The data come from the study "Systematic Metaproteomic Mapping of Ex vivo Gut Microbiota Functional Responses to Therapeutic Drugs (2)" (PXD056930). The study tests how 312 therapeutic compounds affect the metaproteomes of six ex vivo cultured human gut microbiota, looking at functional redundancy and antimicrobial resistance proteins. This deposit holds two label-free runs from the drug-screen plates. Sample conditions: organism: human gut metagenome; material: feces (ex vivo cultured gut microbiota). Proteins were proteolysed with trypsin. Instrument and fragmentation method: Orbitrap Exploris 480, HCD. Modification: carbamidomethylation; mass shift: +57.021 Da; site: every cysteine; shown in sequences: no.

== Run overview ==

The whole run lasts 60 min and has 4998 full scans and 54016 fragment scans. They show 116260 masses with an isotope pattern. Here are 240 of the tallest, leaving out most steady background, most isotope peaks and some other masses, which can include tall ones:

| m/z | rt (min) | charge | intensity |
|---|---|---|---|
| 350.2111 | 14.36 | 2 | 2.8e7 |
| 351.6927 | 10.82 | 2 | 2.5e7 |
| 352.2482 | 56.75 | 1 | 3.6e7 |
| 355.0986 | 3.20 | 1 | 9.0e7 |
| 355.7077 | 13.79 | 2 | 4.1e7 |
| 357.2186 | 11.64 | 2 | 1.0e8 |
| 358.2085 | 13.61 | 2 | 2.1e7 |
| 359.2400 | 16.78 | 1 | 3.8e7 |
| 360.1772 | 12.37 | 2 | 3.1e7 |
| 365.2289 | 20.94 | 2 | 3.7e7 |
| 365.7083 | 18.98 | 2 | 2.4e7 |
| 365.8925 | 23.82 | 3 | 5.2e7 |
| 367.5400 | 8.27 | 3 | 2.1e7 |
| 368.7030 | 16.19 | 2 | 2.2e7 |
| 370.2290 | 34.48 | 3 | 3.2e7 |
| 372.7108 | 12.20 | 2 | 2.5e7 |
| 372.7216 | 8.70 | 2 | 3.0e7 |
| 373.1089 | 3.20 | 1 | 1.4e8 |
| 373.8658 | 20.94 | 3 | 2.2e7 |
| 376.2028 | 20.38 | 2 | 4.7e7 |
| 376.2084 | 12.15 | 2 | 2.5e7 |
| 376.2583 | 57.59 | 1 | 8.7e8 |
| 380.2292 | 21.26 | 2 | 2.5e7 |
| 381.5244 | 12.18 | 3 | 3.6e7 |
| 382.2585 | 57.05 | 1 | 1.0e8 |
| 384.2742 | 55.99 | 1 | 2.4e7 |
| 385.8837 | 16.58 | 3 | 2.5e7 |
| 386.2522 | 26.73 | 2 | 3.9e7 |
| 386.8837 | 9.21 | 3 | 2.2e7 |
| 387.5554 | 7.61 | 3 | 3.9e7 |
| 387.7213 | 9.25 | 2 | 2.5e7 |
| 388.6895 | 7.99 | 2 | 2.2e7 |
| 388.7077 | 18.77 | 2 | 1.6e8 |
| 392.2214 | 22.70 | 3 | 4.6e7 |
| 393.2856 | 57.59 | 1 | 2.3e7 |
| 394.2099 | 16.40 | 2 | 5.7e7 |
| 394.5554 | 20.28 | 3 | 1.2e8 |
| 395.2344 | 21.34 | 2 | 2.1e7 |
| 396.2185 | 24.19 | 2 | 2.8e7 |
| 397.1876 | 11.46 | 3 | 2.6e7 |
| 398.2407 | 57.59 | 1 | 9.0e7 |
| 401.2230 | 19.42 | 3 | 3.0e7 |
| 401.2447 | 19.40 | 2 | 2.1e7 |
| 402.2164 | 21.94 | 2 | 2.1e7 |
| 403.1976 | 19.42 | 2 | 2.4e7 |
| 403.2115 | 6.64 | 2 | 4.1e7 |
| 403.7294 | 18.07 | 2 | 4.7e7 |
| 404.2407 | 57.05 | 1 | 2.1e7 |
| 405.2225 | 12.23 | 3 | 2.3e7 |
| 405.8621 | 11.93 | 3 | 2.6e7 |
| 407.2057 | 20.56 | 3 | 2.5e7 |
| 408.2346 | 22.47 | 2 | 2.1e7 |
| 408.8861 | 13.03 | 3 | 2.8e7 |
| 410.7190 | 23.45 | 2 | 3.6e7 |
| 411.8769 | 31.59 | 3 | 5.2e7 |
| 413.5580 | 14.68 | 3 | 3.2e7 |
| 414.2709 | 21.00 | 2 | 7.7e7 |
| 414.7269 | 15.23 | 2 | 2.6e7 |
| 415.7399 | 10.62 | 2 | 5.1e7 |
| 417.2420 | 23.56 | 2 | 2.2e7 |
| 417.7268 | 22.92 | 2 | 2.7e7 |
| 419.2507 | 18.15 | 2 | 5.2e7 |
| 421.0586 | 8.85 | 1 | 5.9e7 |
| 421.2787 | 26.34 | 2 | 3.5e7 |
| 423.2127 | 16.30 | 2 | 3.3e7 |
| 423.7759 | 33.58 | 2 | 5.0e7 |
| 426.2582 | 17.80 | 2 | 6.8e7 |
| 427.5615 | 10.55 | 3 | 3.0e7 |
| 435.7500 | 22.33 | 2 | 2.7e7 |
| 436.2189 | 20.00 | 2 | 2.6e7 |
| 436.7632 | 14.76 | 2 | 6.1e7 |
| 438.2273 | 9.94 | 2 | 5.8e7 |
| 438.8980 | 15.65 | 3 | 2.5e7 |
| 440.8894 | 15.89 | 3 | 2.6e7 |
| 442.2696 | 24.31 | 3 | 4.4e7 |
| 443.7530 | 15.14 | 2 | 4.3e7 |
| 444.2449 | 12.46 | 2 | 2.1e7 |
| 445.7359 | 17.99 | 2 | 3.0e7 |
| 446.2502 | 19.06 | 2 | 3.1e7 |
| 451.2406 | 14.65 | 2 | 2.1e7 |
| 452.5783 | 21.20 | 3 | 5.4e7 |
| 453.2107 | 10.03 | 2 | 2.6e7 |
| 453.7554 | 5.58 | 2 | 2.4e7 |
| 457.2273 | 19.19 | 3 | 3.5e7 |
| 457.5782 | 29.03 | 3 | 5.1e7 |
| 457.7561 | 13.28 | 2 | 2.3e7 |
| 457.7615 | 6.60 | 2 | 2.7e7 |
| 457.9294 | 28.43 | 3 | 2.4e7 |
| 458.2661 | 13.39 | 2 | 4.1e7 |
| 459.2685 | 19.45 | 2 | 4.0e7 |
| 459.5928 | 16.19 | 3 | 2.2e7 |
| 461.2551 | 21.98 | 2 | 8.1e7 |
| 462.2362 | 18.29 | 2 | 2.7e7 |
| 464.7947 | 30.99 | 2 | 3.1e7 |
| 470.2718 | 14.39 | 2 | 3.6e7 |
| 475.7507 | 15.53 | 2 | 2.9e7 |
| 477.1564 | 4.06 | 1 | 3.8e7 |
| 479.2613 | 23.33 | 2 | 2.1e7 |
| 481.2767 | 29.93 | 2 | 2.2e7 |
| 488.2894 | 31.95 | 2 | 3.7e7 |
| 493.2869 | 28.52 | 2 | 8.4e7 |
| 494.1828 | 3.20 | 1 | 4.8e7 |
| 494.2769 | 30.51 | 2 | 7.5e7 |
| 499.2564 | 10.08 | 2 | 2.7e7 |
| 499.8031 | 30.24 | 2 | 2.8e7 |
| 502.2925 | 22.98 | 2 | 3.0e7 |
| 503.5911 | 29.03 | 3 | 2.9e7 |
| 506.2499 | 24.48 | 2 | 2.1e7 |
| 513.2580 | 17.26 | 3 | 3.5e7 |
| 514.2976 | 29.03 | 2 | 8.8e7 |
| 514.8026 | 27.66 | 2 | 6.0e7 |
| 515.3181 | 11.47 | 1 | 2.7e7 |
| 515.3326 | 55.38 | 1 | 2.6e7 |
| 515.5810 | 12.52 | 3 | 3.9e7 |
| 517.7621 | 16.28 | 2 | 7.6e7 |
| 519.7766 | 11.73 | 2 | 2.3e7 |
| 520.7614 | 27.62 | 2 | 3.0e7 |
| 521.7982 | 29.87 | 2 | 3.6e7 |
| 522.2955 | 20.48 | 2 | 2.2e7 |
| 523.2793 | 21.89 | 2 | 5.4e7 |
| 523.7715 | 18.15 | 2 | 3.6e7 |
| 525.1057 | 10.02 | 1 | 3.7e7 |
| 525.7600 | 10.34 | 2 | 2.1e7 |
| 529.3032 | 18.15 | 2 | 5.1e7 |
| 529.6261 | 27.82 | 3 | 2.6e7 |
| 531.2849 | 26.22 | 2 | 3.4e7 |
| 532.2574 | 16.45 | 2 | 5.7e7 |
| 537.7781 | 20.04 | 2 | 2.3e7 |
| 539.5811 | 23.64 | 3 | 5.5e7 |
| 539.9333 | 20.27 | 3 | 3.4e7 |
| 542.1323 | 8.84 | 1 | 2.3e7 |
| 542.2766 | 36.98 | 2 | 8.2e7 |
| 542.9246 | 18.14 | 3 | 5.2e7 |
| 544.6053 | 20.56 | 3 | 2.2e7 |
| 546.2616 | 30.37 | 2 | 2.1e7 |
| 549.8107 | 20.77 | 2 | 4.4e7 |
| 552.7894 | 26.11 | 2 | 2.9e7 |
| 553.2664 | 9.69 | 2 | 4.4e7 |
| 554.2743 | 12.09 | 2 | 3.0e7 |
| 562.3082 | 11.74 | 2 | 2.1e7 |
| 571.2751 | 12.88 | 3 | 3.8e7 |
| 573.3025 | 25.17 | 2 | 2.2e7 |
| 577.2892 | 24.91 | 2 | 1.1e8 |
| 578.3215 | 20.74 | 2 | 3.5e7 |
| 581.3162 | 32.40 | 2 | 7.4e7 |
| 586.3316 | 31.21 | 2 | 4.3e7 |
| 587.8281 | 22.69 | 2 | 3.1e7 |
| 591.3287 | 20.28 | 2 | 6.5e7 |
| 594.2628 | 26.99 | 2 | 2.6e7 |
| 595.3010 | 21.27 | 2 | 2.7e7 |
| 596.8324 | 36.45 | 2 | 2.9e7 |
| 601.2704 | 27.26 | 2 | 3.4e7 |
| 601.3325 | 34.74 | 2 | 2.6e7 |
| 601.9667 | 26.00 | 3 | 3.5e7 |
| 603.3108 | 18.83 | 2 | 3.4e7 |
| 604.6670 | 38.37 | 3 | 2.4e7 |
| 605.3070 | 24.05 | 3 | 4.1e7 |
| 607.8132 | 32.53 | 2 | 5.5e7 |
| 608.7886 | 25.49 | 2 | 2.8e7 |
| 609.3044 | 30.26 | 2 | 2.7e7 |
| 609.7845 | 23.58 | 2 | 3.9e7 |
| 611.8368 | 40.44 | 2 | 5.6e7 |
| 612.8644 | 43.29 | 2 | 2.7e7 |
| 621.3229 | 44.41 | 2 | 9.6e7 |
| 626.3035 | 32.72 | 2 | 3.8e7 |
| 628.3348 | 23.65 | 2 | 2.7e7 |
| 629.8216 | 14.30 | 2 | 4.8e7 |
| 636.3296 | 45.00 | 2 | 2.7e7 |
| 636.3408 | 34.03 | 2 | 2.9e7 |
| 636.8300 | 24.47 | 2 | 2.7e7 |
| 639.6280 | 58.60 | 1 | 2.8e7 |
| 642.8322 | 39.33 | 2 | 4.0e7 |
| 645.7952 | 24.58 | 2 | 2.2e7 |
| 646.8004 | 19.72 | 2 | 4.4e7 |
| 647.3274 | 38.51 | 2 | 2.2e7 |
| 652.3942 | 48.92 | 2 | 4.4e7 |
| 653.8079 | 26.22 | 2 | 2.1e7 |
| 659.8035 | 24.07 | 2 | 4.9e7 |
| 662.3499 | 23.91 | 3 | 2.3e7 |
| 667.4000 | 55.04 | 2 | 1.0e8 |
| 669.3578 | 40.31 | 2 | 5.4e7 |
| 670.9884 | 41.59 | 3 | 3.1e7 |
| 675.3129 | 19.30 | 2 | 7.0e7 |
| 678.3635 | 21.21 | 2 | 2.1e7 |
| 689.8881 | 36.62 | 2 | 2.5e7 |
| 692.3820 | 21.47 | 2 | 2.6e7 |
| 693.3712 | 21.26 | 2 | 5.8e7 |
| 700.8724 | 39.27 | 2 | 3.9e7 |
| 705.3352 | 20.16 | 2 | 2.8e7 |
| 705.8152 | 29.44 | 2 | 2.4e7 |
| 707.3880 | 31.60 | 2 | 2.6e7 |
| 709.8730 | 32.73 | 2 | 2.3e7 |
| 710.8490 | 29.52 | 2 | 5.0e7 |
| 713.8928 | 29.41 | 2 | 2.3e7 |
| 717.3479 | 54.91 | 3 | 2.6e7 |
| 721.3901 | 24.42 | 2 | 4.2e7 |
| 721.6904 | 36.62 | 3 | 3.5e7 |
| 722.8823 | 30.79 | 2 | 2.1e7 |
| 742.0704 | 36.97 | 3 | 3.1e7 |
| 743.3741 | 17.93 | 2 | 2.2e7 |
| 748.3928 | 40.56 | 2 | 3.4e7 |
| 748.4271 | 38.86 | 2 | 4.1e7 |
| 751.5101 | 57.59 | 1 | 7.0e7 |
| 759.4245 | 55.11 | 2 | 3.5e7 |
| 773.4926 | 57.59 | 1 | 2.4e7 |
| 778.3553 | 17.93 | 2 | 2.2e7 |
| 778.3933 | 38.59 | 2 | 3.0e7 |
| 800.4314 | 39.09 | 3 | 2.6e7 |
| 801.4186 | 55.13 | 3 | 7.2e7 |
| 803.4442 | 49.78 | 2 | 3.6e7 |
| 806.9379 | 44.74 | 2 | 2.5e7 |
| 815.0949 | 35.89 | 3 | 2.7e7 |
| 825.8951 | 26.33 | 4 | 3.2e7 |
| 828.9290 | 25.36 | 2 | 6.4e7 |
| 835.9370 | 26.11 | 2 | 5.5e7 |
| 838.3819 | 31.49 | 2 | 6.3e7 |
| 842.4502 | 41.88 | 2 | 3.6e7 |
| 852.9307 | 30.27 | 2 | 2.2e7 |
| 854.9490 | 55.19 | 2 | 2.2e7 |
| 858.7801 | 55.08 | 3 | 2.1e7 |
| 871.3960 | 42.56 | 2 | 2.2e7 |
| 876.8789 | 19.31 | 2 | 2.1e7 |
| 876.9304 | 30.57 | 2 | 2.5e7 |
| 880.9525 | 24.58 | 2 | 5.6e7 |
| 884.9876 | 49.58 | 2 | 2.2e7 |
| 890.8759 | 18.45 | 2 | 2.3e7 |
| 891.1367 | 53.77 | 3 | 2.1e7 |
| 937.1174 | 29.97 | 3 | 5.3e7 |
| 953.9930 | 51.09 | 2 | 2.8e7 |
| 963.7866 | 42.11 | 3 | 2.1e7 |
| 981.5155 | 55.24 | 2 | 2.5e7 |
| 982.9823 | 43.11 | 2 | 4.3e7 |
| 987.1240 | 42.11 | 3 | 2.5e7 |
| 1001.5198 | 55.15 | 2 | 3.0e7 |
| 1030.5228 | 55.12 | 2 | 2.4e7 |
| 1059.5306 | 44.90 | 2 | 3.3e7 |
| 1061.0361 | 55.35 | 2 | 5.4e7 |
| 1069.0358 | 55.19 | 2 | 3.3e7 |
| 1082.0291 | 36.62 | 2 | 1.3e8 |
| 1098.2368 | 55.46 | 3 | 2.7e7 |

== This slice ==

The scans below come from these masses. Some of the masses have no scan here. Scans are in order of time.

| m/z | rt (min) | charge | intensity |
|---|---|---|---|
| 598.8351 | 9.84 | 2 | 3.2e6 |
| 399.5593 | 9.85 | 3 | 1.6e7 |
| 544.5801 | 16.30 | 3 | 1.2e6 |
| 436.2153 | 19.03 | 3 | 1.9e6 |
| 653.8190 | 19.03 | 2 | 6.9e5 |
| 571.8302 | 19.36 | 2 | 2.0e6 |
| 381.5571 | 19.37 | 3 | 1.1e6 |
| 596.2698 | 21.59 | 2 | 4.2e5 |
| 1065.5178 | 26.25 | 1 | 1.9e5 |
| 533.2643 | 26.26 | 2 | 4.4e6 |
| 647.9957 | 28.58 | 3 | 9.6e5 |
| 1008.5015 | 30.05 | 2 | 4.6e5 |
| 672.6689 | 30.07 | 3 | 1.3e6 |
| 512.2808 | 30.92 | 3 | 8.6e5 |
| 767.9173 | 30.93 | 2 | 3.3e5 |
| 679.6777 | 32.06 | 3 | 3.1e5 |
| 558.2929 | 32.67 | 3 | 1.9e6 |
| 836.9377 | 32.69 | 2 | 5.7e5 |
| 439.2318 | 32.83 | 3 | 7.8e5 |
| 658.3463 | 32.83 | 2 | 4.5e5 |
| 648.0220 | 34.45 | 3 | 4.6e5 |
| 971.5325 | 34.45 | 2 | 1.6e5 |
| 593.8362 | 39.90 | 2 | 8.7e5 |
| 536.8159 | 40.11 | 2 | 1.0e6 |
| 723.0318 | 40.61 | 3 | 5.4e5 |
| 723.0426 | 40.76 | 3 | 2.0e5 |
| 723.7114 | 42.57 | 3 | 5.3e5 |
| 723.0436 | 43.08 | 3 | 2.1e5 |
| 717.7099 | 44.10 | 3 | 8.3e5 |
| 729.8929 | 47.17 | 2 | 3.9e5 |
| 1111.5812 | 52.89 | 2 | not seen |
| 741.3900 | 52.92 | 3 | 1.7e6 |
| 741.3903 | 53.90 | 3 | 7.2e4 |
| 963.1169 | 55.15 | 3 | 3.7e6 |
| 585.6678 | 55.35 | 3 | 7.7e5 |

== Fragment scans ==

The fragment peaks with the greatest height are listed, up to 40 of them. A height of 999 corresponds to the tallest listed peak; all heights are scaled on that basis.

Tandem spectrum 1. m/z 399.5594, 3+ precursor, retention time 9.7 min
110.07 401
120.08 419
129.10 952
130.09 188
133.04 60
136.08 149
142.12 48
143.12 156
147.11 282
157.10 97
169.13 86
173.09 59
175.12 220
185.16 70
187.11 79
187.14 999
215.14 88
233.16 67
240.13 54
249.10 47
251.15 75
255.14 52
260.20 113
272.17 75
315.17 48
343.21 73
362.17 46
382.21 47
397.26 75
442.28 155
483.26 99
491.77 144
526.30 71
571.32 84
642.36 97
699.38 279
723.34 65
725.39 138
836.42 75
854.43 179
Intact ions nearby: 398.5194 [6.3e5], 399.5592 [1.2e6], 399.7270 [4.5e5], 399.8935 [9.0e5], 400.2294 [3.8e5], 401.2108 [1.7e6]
Interpretation: TIKEAQEHLK
Reliability: 99%
Explained peaks: 147.11 [y1], 260.20 [y2], 397.26 [y3], 526.30 [y4], 725.39 [y6], 854.43 [y7], 491.77 [y8++], 215.14 [b2], 129.10 [y1-H2O], 130.09 [y1-NH3], 836.42 [y7-H2O], 483.26 [y8-NH3++], 187.14 [a2], 251.15 [int HL], 110.07 [Imm-H]

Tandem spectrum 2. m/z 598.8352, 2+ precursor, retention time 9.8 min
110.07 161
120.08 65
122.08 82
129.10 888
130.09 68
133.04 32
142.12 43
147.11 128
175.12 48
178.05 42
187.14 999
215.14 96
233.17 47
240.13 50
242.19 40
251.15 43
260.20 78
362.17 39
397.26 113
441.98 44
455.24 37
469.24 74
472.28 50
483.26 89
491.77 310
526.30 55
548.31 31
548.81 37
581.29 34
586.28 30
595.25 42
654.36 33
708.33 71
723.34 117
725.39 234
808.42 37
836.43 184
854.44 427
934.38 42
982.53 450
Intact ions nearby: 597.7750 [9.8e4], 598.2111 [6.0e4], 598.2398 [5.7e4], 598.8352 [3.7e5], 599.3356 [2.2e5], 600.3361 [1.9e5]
The same neutral mass as scan 1, at another charge and at about the same time. Recurring here: scan 1's b2, y1, y2, y3, y4, y6, y7 and y8++.
Interpretation: TIKEAQEHLK
Reliability: 99%
Explained peaks: 147.11 [y1], 260.20 [y2], 397.26 [y3], 526.30 [y4], 654.36 [y5], 725.39 [y6], 854.44 [y7], 982.53 [y8], 491.77 [y8++], 548.31 [y9++], 215.14 [b2], 472.28 [b4], 469.24 [b8++], 129.10 [y1-H2O], 130.09 [y1-NH3], 242.19 [y2-H2O], 836.43 [y7-H2O], 483.26 [y8-NH3++], 455.24 [b4-NH3], 187.14 [a2], 251.15 [int HL], 110.07 [Imm-H], 548.81 [y9++ 13C]

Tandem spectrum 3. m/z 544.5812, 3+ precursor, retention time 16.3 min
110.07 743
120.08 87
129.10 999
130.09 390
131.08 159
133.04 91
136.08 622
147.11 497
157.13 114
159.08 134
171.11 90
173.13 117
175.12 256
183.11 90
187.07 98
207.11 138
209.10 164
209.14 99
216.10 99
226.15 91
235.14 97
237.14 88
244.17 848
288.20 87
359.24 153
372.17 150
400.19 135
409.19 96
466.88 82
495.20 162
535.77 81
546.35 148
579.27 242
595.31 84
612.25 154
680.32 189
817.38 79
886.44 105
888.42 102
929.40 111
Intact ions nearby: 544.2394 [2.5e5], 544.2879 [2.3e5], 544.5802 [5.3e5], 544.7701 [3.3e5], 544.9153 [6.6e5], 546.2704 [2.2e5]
Interpretation: IGNM[Oxidation]PGCNFHEAIR
Reliability: 40%
Alternative assignments: IGNMPGCNYHEAIR, probability 10%
Explained peaks under the best match: 175.12 [y1], 288.20 [y2], 359.24 [y3], 171.11 [b2], 110.07 [Imm-H], 120.08 [Imm-F], 133.04 [Imm-C(cam)]

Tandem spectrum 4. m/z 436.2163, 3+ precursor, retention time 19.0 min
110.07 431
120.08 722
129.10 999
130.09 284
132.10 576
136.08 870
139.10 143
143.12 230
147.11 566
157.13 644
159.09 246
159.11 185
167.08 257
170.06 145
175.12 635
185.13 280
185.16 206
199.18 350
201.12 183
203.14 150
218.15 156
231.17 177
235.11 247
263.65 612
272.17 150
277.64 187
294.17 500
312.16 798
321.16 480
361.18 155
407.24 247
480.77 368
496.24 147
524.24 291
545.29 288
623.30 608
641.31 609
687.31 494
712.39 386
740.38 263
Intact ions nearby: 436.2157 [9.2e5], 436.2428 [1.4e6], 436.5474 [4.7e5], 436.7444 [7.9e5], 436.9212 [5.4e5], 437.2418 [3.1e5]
Interpretation: GCEFGAVTGRPR
Reliability: 90%
Explained peaks: 175.12 [y1], 272.17 [y2], 407.24 [y8++], 480.77 [y9++], 545.29 [y10++], 120.08 [Imm-F]

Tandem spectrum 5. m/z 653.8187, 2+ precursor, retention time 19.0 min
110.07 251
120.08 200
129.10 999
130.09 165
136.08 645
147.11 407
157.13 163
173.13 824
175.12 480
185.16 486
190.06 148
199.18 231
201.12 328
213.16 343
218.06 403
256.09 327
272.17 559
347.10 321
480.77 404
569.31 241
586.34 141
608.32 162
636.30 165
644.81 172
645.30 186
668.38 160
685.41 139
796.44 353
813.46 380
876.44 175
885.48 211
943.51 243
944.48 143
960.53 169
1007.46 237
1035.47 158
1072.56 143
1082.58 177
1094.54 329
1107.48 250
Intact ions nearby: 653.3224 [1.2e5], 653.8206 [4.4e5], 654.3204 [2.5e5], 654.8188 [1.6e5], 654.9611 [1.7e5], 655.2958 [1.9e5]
The same neutral mass as scan 4, at another charge and at about the same time. Recurring here: that scan's y1, y2 and y9++.
Interpretation: GCEFGAVTGRPR
Reliability: 99%
Explained peaks: 175.12 [y1], 272.17 [y2], 586.34 [y5], 685.41 [y6], 813.46 [y8], 960.53 [y9], 480.77 [y9++], 218.06 [b2], 347.10 [b3], 1035.47 [b10], 569.31 [y5-NH3], 668.38 [y6-NH3], 796.44 [y8-NH3], 943.51 [y9-NH3], 1072.56 [y10-NH3], 190.06 [a2], 644.81 [p-H2O++], 645.30 [p-NH3++], 173.13 [int VT-CO], 201.12 [int VT], 120.08 [Imm-F]

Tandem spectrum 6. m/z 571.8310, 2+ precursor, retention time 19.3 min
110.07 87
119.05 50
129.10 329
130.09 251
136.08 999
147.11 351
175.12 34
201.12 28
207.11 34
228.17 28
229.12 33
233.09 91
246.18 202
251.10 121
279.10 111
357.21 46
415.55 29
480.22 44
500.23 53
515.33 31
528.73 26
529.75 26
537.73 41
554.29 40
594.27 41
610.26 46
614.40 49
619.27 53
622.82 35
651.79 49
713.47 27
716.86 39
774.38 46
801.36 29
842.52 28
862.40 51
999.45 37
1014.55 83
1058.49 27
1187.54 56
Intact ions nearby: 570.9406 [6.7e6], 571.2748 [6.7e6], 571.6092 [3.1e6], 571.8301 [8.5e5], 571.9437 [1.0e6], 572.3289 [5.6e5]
Interpretation: no peptide assigned

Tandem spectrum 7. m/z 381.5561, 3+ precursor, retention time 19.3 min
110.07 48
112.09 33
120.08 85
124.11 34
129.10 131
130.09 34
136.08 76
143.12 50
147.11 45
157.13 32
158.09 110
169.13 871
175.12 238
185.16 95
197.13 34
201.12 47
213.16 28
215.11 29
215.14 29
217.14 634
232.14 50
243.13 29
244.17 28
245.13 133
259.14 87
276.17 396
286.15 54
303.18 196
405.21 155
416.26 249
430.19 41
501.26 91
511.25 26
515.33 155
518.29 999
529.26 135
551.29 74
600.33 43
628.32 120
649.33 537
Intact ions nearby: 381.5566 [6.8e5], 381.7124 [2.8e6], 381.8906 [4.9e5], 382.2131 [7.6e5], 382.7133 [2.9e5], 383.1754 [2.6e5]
Interpretation: KGDEVVVIAGR
Reliability: 99%
Explained peaks: 175.12 [y1], 232.14 [y2], 303.18 [y3], 416.26 [y4], 515.33 [y5], 430.19 [b4], 529.26 [b5], 628.32 [b6], 158.09 [y1-NH3], 215.11 [y2-NH3], 286.15 [y3-NH3], 511.25 [b5-H2O], 501.26 [a5], 600.33 [a6], 112.09 [Imm-R-NH3]

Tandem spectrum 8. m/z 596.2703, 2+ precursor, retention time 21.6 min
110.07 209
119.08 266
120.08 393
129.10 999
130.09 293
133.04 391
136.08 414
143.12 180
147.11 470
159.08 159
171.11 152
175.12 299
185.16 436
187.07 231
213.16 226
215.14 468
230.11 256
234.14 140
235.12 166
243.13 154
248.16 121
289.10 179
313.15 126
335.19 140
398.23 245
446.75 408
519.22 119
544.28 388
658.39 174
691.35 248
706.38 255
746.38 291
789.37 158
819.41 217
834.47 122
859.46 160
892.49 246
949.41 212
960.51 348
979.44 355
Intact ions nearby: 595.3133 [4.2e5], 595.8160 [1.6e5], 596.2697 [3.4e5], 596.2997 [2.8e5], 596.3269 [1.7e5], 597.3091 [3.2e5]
Interpretation: LECSGFYTSK
Reliability: 99%
Explained peaks: 147.11 [y1], 234.14 [y2], 335.19 [y3], 789.37 [y7], 949.41 [y8], 243.13 [b2], 129.10 [y1-H2O], 130.09 [y1-NH3], 215.14 [a2], 120.08 [Imm-F], 133.04 [Imm-C(cam)], 136.08 [Imm-Y]

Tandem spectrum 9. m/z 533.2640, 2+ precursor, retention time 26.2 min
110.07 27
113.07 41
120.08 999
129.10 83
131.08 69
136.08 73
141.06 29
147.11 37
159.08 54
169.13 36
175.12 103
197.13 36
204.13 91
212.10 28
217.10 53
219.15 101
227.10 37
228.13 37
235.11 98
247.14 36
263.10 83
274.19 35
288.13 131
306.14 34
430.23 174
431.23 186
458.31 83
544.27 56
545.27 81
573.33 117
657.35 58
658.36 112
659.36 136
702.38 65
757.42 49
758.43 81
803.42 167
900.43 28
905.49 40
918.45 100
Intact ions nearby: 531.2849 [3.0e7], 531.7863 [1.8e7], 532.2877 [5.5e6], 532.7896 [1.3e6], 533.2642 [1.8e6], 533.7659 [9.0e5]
Interpretation: FDTEDALVR
Reliability: 99%
Explained peaks: 175.12 [y1], 274.19 [y2], 458.31 [y4], 573.33 [y5], 702.38 [y6], 803.42 [y7], 918.45 [y8], 263.10 [b2], 900.43 [y8-H2O], 235.11 [a2], 120.08 [Imm-F]

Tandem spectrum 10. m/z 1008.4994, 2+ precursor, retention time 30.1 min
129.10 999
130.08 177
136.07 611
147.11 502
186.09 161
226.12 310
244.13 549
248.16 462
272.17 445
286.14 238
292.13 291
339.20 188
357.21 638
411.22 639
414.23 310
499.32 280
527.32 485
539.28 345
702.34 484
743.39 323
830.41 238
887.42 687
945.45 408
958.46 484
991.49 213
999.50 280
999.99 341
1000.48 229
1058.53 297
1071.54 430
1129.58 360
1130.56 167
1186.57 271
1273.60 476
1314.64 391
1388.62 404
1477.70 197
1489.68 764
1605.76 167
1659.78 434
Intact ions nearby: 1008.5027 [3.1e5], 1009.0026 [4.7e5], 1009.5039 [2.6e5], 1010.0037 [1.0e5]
Interpretation: KDIGLTDSDLAGQYQYTK
Reliability: 99%
Explained peaks: 147.11 [y1], 248.16 [y2], 411.22 [y3], 539.28 [y4], 702.34 [y5], 830.41 [y6], 887.42 [y7], 958.46 [y8], 1071.54 [y9], 1273.60 [y11], 1388.62 [y12], 1489.68 [y13], 1659.78 [y15], 244.13 [b2], 357.21 [b3], 414.23 [b4], 527.32 [b5], 743.39 [b7], 945.45 [b9], 1058.53 [b10], 1129.58 [b11], 1186.57 [b12], 1314.64 [b13], 1477.70 [b14], 1605.76 [b15], 129.10 [y1-H2O], 130.08 [y1-NH3], 226.12 [b2-H2O], 339.20 [b3-H2O], 499.32 [a5], 999.50 [p-H2O++], 999.99 [p-NH3++], 186.09 [int GQ], 286.14 [int DIG], 292.13 [int QY], 136.07 [Imm-Y]

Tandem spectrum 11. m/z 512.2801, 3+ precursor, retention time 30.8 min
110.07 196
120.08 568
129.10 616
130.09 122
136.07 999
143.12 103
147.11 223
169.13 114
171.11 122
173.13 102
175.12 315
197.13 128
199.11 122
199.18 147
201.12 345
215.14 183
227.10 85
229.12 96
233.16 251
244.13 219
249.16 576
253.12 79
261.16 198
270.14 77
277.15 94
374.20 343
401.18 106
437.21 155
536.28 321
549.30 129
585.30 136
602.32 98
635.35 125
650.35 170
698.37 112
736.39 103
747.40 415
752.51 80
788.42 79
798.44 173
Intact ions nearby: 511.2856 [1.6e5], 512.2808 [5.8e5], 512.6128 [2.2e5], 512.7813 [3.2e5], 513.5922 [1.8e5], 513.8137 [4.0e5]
Interpretation: KAQEAGITTVVFDR
Reliability: 99%
Explained peaks: 175.12 [y1], 437.21 [y3], 536.28 [y4], 635.35 [y5], 736.39 [y6], 585.30 [b6], 698.37 [b7], 120.08 [Imm-F]

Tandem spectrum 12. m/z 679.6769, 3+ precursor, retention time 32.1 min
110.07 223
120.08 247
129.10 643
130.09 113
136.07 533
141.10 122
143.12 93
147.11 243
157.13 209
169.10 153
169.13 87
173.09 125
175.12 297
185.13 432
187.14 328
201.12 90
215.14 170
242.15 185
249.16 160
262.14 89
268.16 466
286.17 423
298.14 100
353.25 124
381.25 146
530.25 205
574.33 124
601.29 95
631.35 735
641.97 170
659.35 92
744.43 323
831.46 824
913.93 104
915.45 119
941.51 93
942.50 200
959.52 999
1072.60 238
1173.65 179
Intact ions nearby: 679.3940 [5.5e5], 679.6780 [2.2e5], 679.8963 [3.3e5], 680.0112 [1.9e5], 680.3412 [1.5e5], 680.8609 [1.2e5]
Interpretation: IPAEQISESEHGELAALDK
Reliability: 60%
Explained peaks: 147.11 [y1], 262.14 [y2], 913.93 [y17++], 129.10 [y1-H2O], 130.09 [y1-NH3], 110.07 [Imm-H]

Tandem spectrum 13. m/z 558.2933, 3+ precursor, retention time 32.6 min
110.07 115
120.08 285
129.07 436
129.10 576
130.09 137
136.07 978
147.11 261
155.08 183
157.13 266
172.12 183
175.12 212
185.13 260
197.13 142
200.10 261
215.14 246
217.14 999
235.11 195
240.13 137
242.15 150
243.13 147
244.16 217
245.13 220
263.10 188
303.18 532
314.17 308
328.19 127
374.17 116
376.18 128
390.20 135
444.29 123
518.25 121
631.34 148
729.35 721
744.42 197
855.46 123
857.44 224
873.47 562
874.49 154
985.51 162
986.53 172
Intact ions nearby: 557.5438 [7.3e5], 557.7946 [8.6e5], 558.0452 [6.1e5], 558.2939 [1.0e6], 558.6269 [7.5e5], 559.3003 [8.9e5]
Interpretation: AGAIDFLQKPVDDQR
Reliability: 99%
Explained peaks: 175.12 [y1], 303.18 [y2], 729.35 [y6], 857.44 [y7], 985.51 [y8], 129.07 [b2], 200.10 [b3], 242.15 [int GAI], 376.18 [int IDF], 120.08 [Imm-F]

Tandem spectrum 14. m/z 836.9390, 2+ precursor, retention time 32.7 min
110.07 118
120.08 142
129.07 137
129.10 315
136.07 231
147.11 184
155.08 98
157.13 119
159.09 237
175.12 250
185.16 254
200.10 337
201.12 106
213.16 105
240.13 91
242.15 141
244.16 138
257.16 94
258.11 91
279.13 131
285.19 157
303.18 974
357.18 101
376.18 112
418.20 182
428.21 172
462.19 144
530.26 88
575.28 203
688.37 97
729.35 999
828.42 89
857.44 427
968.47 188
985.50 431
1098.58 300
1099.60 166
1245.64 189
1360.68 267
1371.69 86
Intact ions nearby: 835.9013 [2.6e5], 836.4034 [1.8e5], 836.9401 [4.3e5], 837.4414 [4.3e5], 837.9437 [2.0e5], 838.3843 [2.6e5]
Same neutral mass as scan 13, at another charge and at about the same time. The peaks in common include that scan's b2, b3, y1, y2, y6, y7 and y8.
Interpretation: AGAIDFLQKPVDDQR
Reliability: 99%
Explained peaks: 175.12 [y1], 303.18 [y2], 418.20 [y3], 729.35 [y6], 857.44 [y7], 985.50 [y8], 1098.58 [y9], 1245.64 [y10], 1360.68 [y11], 129.07 [b2], 200.10 [b3], 428.21 [b5], 575.28 [b6], 968.47 [y8-NH3], 828.42 [p-NH3++], 242.15 [int LQ], 257.16 [int QK], 357.18 [int GAID], 376.18 [int IDF], 120.08 [Imm-F]

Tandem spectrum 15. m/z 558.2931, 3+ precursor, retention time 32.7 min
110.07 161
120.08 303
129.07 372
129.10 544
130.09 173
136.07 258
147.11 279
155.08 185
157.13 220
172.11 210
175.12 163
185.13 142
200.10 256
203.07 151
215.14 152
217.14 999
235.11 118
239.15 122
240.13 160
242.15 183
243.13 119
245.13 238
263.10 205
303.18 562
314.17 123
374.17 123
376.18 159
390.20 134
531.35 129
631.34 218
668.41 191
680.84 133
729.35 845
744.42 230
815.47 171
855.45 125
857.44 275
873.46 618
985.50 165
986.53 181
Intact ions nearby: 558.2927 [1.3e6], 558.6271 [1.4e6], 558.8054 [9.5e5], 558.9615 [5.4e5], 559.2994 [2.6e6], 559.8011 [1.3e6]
The same precursor as scan 13 and at about the same time. The peaks in common include scan 13's b2, b3, y1, y2, y6, y7 and y8.
Interpretation: AGAIDFLQKPVDDQR
Reliability: 99%
Explained peaks: 175.12 [y1], 303.18 [y2], 729.35 [y6], 857.44 [y7], 985.50 [y8], 680.84 [y11++], 129.07 [b2], 200.10 [b3], 242.15 [int GAI], 376.18 [int IDF], 120.08 [Imm-F]

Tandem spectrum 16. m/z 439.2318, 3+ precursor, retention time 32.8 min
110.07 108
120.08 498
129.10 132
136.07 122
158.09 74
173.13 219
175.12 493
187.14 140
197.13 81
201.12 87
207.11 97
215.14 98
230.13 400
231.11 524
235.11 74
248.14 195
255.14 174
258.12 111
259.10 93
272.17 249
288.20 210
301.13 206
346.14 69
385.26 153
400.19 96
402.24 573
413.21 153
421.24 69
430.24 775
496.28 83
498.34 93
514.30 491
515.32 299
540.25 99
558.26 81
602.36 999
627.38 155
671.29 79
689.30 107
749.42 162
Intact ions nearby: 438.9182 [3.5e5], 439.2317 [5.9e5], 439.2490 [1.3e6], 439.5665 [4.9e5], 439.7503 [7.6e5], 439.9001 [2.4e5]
Interpretation: YHVGTMIEIPR
Reliability: 99%
Explained peaks: 175.12 [y1], 272.17 [y2], 514.30 [y4], 627.38 [y5], 430.24 [y7++], 301.13 [b2], 400.19 [b3], 558.26 [b5], 689.30 [b6], 158.09 [y1-NH3], 255.14 [y2-NH3], 496.28 [y4-H2O], 421.24 [y7-H2O++], 540.25 [b5-H2O], 671.29 [b6-H2O], 110.07 [Imm-H], 136.07 [Imm-Y]

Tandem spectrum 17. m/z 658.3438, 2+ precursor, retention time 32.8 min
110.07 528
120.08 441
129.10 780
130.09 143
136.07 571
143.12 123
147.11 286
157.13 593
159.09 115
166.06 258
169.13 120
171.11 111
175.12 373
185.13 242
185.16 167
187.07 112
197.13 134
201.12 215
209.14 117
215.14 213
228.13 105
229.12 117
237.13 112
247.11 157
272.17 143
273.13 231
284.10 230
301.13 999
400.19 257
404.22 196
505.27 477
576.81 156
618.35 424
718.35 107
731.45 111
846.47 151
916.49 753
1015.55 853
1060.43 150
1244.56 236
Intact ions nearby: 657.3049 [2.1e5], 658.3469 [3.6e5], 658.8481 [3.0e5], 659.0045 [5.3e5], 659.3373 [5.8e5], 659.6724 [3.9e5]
Same neutral mass as scan 16, at another charge and at about the same time. The peaks in common include scan 16's b2, b3, y1 and y2.
Interpretation: YHVGTMIEIPR
Reliability: 99%
Explained peaks: 175.12 [y1], 272.17 [y2], 916.49 [y8], 1015.55 [y9], 576.81 [y10++], 301.13 [b2], 400.19 [b3], 273.13 [a2], 209.14 [int HV-CO], 237.13 [int HV], 110.07 [Imm-H], 136.07 [Imm-Y]

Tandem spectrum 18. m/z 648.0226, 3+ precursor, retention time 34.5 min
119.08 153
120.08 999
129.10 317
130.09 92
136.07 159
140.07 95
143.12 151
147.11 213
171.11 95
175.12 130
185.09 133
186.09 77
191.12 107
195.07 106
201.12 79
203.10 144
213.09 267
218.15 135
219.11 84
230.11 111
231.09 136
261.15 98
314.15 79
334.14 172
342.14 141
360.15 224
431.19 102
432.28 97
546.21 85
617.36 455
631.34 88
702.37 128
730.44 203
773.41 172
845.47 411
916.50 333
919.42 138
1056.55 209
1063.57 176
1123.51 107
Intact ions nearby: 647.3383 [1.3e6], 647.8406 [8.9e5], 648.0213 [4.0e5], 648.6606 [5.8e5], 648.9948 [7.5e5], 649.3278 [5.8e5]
Interpretation: KIVVETADAEIAAANADIK
Reliability: 90%
Explained peaks: 147.11 [y1], 631.34 [y6], 702.37 [y7], 773.41 [y8], 1056.55 [b10], 129.10 [y1-H2O], 130.09 [y1-NH3]
Probable second peptide in the scan: ETFADIGQTLAK/2 at m/z 647.33, with 218.15 [y2], 231.09 [b2], 432.28 [y4], 617.36 [y6], 730.44 [y7], 845.47 [y8], 916.50 [y9], 1063.57 [y10]

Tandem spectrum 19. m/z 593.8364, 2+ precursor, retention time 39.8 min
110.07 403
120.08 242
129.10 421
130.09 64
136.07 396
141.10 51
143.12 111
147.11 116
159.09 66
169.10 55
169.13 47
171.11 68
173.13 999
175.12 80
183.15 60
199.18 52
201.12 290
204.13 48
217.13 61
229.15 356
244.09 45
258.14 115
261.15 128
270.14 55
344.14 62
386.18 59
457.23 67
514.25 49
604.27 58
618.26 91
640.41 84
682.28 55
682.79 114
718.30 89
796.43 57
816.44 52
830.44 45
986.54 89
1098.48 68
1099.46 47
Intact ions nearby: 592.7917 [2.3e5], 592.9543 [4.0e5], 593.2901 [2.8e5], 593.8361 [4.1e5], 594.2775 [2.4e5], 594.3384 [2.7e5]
Interpretation: SLGIDIDLVKN
Reliability: 90%
Explained peaks: 261.15 [y2], 816.44 [y7], 986.54 [y9], 201.12 [b2], 258.14 [b3], 173.13 [a2], 344.14 [int DID], 457.23 [int IDID]

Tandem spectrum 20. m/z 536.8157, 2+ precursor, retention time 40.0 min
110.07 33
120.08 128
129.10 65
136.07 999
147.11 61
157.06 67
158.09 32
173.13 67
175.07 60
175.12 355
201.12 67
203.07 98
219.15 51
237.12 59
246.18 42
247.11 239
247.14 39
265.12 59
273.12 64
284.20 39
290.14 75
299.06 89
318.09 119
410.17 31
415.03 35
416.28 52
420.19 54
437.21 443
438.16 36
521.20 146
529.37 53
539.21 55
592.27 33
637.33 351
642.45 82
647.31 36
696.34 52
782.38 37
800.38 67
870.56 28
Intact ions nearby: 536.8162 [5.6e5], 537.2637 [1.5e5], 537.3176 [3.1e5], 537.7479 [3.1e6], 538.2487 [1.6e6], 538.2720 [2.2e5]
Interpretation: SVDELIAVVK
Reliability: 85%
Explained peaks: 147.11 [y1], 246.18 [y2], 416.28 [y4], 529.37 [y5], 642.45 [y6], 129.10 [y1-H2O]

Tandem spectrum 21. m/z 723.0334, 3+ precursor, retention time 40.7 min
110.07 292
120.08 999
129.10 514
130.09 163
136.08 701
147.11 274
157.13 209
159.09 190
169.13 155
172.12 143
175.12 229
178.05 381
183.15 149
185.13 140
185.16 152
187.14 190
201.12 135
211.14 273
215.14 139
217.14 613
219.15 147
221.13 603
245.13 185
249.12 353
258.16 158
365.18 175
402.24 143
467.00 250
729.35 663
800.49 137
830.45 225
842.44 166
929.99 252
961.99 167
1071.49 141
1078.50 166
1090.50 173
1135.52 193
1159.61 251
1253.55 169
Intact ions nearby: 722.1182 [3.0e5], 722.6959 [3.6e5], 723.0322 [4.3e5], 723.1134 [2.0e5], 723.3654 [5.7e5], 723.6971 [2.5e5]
Interpretation: MIEAPRPNPAM[Oxidation]IEEGLLNR
Reliability: 60%
Explained peaks: 175.12 [y1], 402.24 [y3], 961.99 [y17++], 245.13 [b2], 929.99 [y17-CH4SO++], 217.14 [a2]

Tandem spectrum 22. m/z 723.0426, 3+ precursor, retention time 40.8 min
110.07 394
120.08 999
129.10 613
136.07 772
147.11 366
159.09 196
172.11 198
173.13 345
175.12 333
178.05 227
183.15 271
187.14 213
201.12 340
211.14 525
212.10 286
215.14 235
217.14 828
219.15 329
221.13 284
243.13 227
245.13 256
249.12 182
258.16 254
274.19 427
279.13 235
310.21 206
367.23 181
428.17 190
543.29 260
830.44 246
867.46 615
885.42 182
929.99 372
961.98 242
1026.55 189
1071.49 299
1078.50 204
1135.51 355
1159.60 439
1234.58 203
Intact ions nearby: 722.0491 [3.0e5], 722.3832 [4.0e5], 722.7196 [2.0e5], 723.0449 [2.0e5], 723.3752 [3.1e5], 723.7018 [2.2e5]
Interpretation: MIEAPRPNPAM[Oxidation]IEEGLLNR
Reliability: 60%
Explained peaks: 175.12 [y1], 830.44 [y7], 961.98 [y17++], 245.13 [b2], 217.14 [a2]

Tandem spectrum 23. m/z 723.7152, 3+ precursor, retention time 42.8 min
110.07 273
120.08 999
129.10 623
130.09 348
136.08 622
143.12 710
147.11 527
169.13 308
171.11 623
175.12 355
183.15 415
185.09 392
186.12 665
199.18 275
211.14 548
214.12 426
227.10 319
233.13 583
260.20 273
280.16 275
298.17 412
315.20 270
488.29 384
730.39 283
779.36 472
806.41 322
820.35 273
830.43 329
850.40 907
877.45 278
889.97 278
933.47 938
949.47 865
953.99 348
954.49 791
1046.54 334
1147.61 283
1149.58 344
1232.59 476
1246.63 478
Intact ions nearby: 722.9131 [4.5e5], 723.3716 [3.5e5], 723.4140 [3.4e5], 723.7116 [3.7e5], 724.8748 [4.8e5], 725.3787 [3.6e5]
Interpretation: AGLNEINLPELQAGSSIM[Oxidation]PAK
Reliability: 30%
Alternative assignments: M[Oxidation]IEAPRPN[Deamidated]PAMIEEGLLNR selected as M+1, probability 10%; M[Oxidation]IEAPRPNPAMIEEGLLNR selected as M+2, probability 5%
Explained peaks under the best match: 147.11 [y1], 315.20 [y3], 806.41 [y8], 877.45 [y9], 129.10 [y1-H2O], 130.09 [y1-NH3], 298.17 [y3-NH3], 1147.61 [b11-NH3]

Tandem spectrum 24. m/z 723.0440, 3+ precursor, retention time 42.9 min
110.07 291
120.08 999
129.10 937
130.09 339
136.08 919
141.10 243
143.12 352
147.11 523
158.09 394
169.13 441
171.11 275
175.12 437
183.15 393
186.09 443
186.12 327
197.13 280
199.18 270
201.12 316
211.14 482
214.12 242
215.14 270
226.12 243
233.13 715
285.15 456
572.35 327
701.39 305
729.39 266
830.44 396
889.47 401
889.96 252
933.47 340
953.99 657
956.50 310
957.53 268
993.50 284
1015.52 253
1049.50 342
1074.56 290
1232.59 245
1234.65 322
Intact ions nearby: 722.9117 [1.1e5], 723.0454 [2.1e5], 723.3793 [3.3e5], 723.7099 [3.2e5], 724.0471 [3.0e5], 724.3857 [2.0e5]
Interpretation: M[Oxidation]IEAPRPNPAMIEEGLLNR
Reliability: 90%
Explained peaks: 175.12 [y1], 572.35 [y5], 701.39 [y6], 830.44 [y7], 1074.56 [y9], 889.47 [y16++], 953.99 [y17++], 158.09 [y1-NH3], 197.13 [b2-CH4SO], 233.13 [a2]

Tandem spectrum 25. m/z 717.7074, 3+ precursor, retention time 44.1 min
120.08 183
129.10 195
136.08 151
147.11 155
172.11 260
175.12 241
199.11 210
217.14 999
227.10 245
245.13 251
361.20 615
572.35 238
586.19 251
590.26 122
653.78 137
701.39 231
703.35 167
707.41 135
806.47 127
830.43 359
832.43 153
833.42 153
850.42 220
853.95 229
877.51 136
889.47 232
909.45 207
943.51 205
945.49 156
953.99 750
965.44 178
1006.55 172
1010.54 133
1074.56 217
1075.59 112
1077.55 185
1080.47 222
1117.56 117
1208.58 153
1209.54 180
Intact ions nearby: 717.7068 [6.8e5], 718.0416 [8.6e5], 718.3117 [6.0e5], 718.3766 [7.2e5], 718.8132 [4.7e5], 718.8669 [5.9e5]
Relative to scan 24, this peptide measures about 16.01 Da lighter. Shared peaks include scan 24's y1, y5, y6, y7, y9, y16++ and y17++.
Interpretation: MIEAPRPNPAMIEEGLLNR
Reliability: 99%
Explained peaks: 175.12 [y1], 572.35 [y5], 701.39 [y6], 830.43 [y7], 943.51 [y8], 1074.56 [y9], 853.95 [y15++], 889.47 [y16++], 953.99 [y17++], 1010.54 [y18++], 245.13 [b2], 909.45 [b8], 1077.55 [b10], 1208.58 [b11], 217.14 [a2]

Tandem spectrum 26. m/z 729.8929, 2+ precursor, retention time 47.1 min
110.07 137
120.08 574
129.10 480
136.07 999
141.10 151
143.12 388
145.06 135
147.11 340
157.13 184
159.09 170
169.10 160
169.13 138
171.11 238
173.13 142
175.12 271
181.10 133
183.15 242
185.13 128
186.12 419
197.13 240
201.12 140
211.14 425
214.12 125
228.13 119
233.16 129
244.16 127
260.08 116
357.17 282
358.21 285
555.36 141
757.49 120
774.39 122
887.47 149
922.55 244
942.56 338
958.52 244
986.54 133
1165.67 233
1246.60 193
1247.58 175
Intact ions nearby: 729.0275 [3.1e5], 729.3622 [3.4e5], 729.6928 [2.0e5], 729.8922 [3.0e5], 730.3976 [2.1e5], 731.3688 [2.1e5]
Interpretation: SGSGDLGQVLVDAIK
Reliability: 60%
Explained peaks: 147.11 [y1], 757.49 [y7], 942.56 [y9], 145.06 [b2], 129.10 [y1-H2O]

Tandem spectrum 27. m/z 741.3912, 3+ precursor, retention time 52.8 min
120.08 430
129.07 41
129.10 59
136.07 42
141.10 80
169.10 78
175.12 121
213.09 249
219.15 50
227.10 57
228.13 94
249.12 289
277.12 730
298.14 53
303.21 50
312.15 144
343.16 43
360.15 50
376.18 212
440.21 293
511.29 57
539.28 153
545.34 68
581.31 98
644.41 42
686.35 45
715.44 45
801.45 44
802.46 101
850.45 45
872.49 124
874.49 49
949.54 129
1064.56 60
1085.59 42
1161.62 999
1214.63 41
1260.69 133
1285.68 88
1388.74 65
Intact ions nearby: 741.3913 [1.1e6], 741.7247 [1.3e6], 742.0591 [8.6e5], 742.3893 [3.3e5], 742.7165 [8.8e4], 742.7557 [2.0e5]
Interpretation: FEVFPDVQVPDFSAVELKR
Reliability: 99%
Explained peaks: 175.12 [y1], 303.21 [y2], 545.34 [y4], 644.41 [y5], 715.44 [y6], 802.46 [y7], 949.54 [y8], 1064.56 [y9], 1161.62 [y10], 581.31 [y10++], 1260.69 [y11], 1388.74 [y12], 850.45 [y15++], 277.12 [b2], 376.18 [b3], 249.12 [a2], 213.09 [int PD], 228.13 [int VQ], 312.15 [int PDV], 343.16 [int DVQ], 360.15 [int FPD], 440.21 [int PDVQ], 539.28 [int PDVQV], 120.08 [Imm-F]

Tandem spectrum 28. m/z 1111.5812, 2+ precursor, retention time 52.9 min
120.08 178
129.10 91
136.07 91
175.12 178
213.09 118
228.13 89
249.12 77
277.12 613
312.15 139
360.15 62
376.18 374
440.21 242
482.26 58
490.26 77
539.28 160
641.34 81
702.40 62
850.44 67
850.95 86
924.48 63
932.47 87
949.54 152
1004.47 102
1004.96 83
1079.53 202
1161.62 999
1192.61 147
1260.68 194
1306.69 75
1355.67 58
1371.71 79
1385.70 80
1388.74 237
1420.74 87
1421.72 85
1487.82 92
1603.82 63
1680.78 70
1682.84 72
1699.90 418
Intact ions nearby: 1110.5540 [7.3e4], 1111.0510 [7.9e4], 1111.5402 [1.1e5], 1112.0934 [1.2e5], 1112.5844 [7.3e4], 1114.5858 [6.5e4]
Same neutral mass as scan 27, at another charge and at about the same time. Shared peaks include scan 27's b2, b3, y1, y8, y10, y11, y12 and y15++.
Interpretation: FEVFPDVQVPDFSAVELKR
Reliability: 99%
Explained peaks: 175.12 [y1], 949.54 [y8], 1161.62 [y10], 1260.68 [y11], 1388.74 [y12], 1487.82 [y13], 1699.90 [y15], 850.44 [y15++], 277.12 [b2], 376.18 [b3], 1371.71 [y12-NH3], 249.12 [a2], 213.09 [int PD], 228.13 [int VQ], 312.15 [int PDV], 360.15 [int FPD], 440.21 [int PDVQ], 539.28 [int PDVQV], 120.08 [Imm-F]

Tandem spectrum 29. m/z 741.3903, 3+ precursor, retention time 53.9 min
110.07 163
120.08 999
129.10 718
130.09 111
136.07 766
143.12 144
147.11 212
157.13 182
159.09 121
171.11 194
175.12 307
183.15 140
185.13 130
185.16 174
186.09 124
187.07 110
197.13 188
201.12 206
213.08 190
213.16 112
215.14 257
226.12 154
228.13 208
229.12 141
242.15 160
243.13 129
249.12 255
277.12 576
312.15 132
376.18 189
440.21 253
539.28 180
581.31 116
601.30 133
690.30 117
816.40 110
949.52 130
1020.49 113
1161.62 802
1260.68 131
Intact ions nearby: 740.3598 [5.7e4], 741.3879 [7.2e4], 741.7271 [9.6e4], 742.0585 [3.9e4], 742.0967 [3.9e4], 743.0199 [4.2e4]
Same neutral mass as scan 28, at another charge. Shared peaks include scan 28's b2, b3, y1, y10 and y11.
Interpretation: FEVFPDVQVPDFSAVELKR
Reliability: 90%
Explained peaks: 175.12 [y1], 1161.62 [y10], 581.31 [y10++], 1260.68 [y11], 277.12 [b2], 376.18 [b3], 249.12 [a2], 312.15 [int PDV], 440.21 [int PDVQ], 539.28 [int PDVQV], 120.08 [Imm-F]

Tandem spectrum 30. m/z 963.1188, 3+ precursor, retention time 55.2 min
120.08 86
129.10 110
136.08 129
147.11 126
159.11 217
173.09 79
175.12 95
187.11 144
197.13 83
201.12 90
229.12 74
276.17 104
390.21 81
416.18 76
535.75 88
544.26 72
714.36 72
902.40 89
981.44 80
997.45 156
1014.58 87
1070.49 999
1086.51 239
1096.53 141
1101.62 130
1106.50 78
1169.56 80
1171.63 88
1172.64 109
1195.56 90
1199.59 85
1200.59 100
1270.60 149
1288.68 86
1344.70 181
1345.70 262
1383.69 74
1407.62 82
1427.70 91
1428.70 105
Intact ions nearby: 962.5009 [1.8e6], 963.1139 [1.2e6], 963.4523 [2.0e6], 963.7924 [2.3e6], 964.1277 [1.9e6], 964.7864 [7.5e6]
Interpretation: EASEGELAGVLGYTEDAVVSSDFLGDTR
Reliability: 60%
Explained peaks: 175.12 [y1], 276.17 [y2], 997.45 [y9], 1096.53 [y10], 173.09 [a2], 120.08 [Imm-F], 136.08 [Imm-Y]

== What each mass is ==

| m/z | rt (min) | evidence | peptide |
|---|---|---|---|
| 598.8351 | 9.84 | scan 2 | TIKEAQEHLK |
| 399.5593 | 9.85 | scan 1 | TIKEAQEHLK |
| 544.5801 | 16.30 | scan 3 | IGNM[Oxidation]PGCNFHEAIR (only a guess) |
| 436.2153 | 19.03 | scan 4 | GCEFGAVTGRPR |
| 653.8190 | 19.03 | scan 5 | GCEFGAVTGRPR |
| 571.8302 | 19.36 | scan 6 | unassigned |
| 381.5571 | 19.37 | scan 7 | KGDEVVVIAGR |
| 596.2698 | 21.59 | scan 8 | LECSGFYTSK |
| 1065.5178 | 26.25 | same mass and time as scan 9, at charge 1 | FDTEDALVR |
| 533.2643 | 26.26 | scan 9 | FDTEDALVR |
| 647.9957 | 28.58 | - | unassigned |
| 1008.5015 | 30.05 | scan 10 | KDIGLTDSDLAGQYQYTK |
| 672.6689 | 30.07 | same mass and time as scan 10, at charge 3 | KDIGLTDSDLAGQYQYTK |
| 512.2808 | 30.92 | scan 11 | KAQEAGITTVVFDR |
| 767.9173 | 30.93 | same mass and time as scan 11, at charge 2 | KAQEAGITTVVFDR |
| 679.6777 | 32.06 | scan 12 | IPAEQISESEHGELAALDK (uncertain) |
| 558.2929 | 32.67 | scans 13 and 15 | AGAIDFLQKPVDDQR |
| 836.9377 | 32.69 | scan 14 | AGAIDFLQKPVDDQR |
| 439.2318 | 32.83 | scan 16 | YHVGTMIEIPR |
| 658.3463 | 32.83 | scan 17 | YHVGTMIEIPR |
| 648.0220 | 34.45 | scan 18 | KIVVETADAEIAAANADIK |
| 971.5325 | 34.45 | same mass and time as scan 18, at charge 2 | KIVVETADAEIAAANADIK |
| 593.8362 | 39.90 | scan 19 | SLGIDIDLVKN |
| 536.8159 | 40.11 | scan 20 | SVDELIAVVK |
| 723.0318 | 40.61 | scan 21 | MIEAPRPNPAM[Oxidation]IEEGLLNR (uncertain) |
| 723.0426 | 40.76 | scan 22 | MIEAPRPNPAM[Oxidation]IEEGLLNR (uncertain) |
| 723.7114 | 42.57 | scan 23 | AGLNEINLPELQAGSSIM[Oxidation]PAK (only a guess) |
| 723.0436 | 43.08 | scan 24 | M[Oxidation]IEAPRPNPAMIEEGLLNR |
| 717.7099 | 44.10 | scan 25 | MIEAPRPNPAMIEEGLLNR |
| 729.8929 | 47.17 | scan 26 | SGSGDLGQVLVDAIK (uncertain) |
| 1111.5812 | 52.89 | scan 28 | FEVFPDVQVPDFSAVELKR |
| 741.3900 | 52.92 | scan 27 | FEVFPDVQVPDFSAVELKR |
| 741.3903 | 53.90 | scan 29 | FEVFPDVQVPDFSAVELKR |
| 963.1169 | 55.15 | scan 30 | EASEGELAGVLGYTEDAVVSSDFLGDTR (uncertain) |
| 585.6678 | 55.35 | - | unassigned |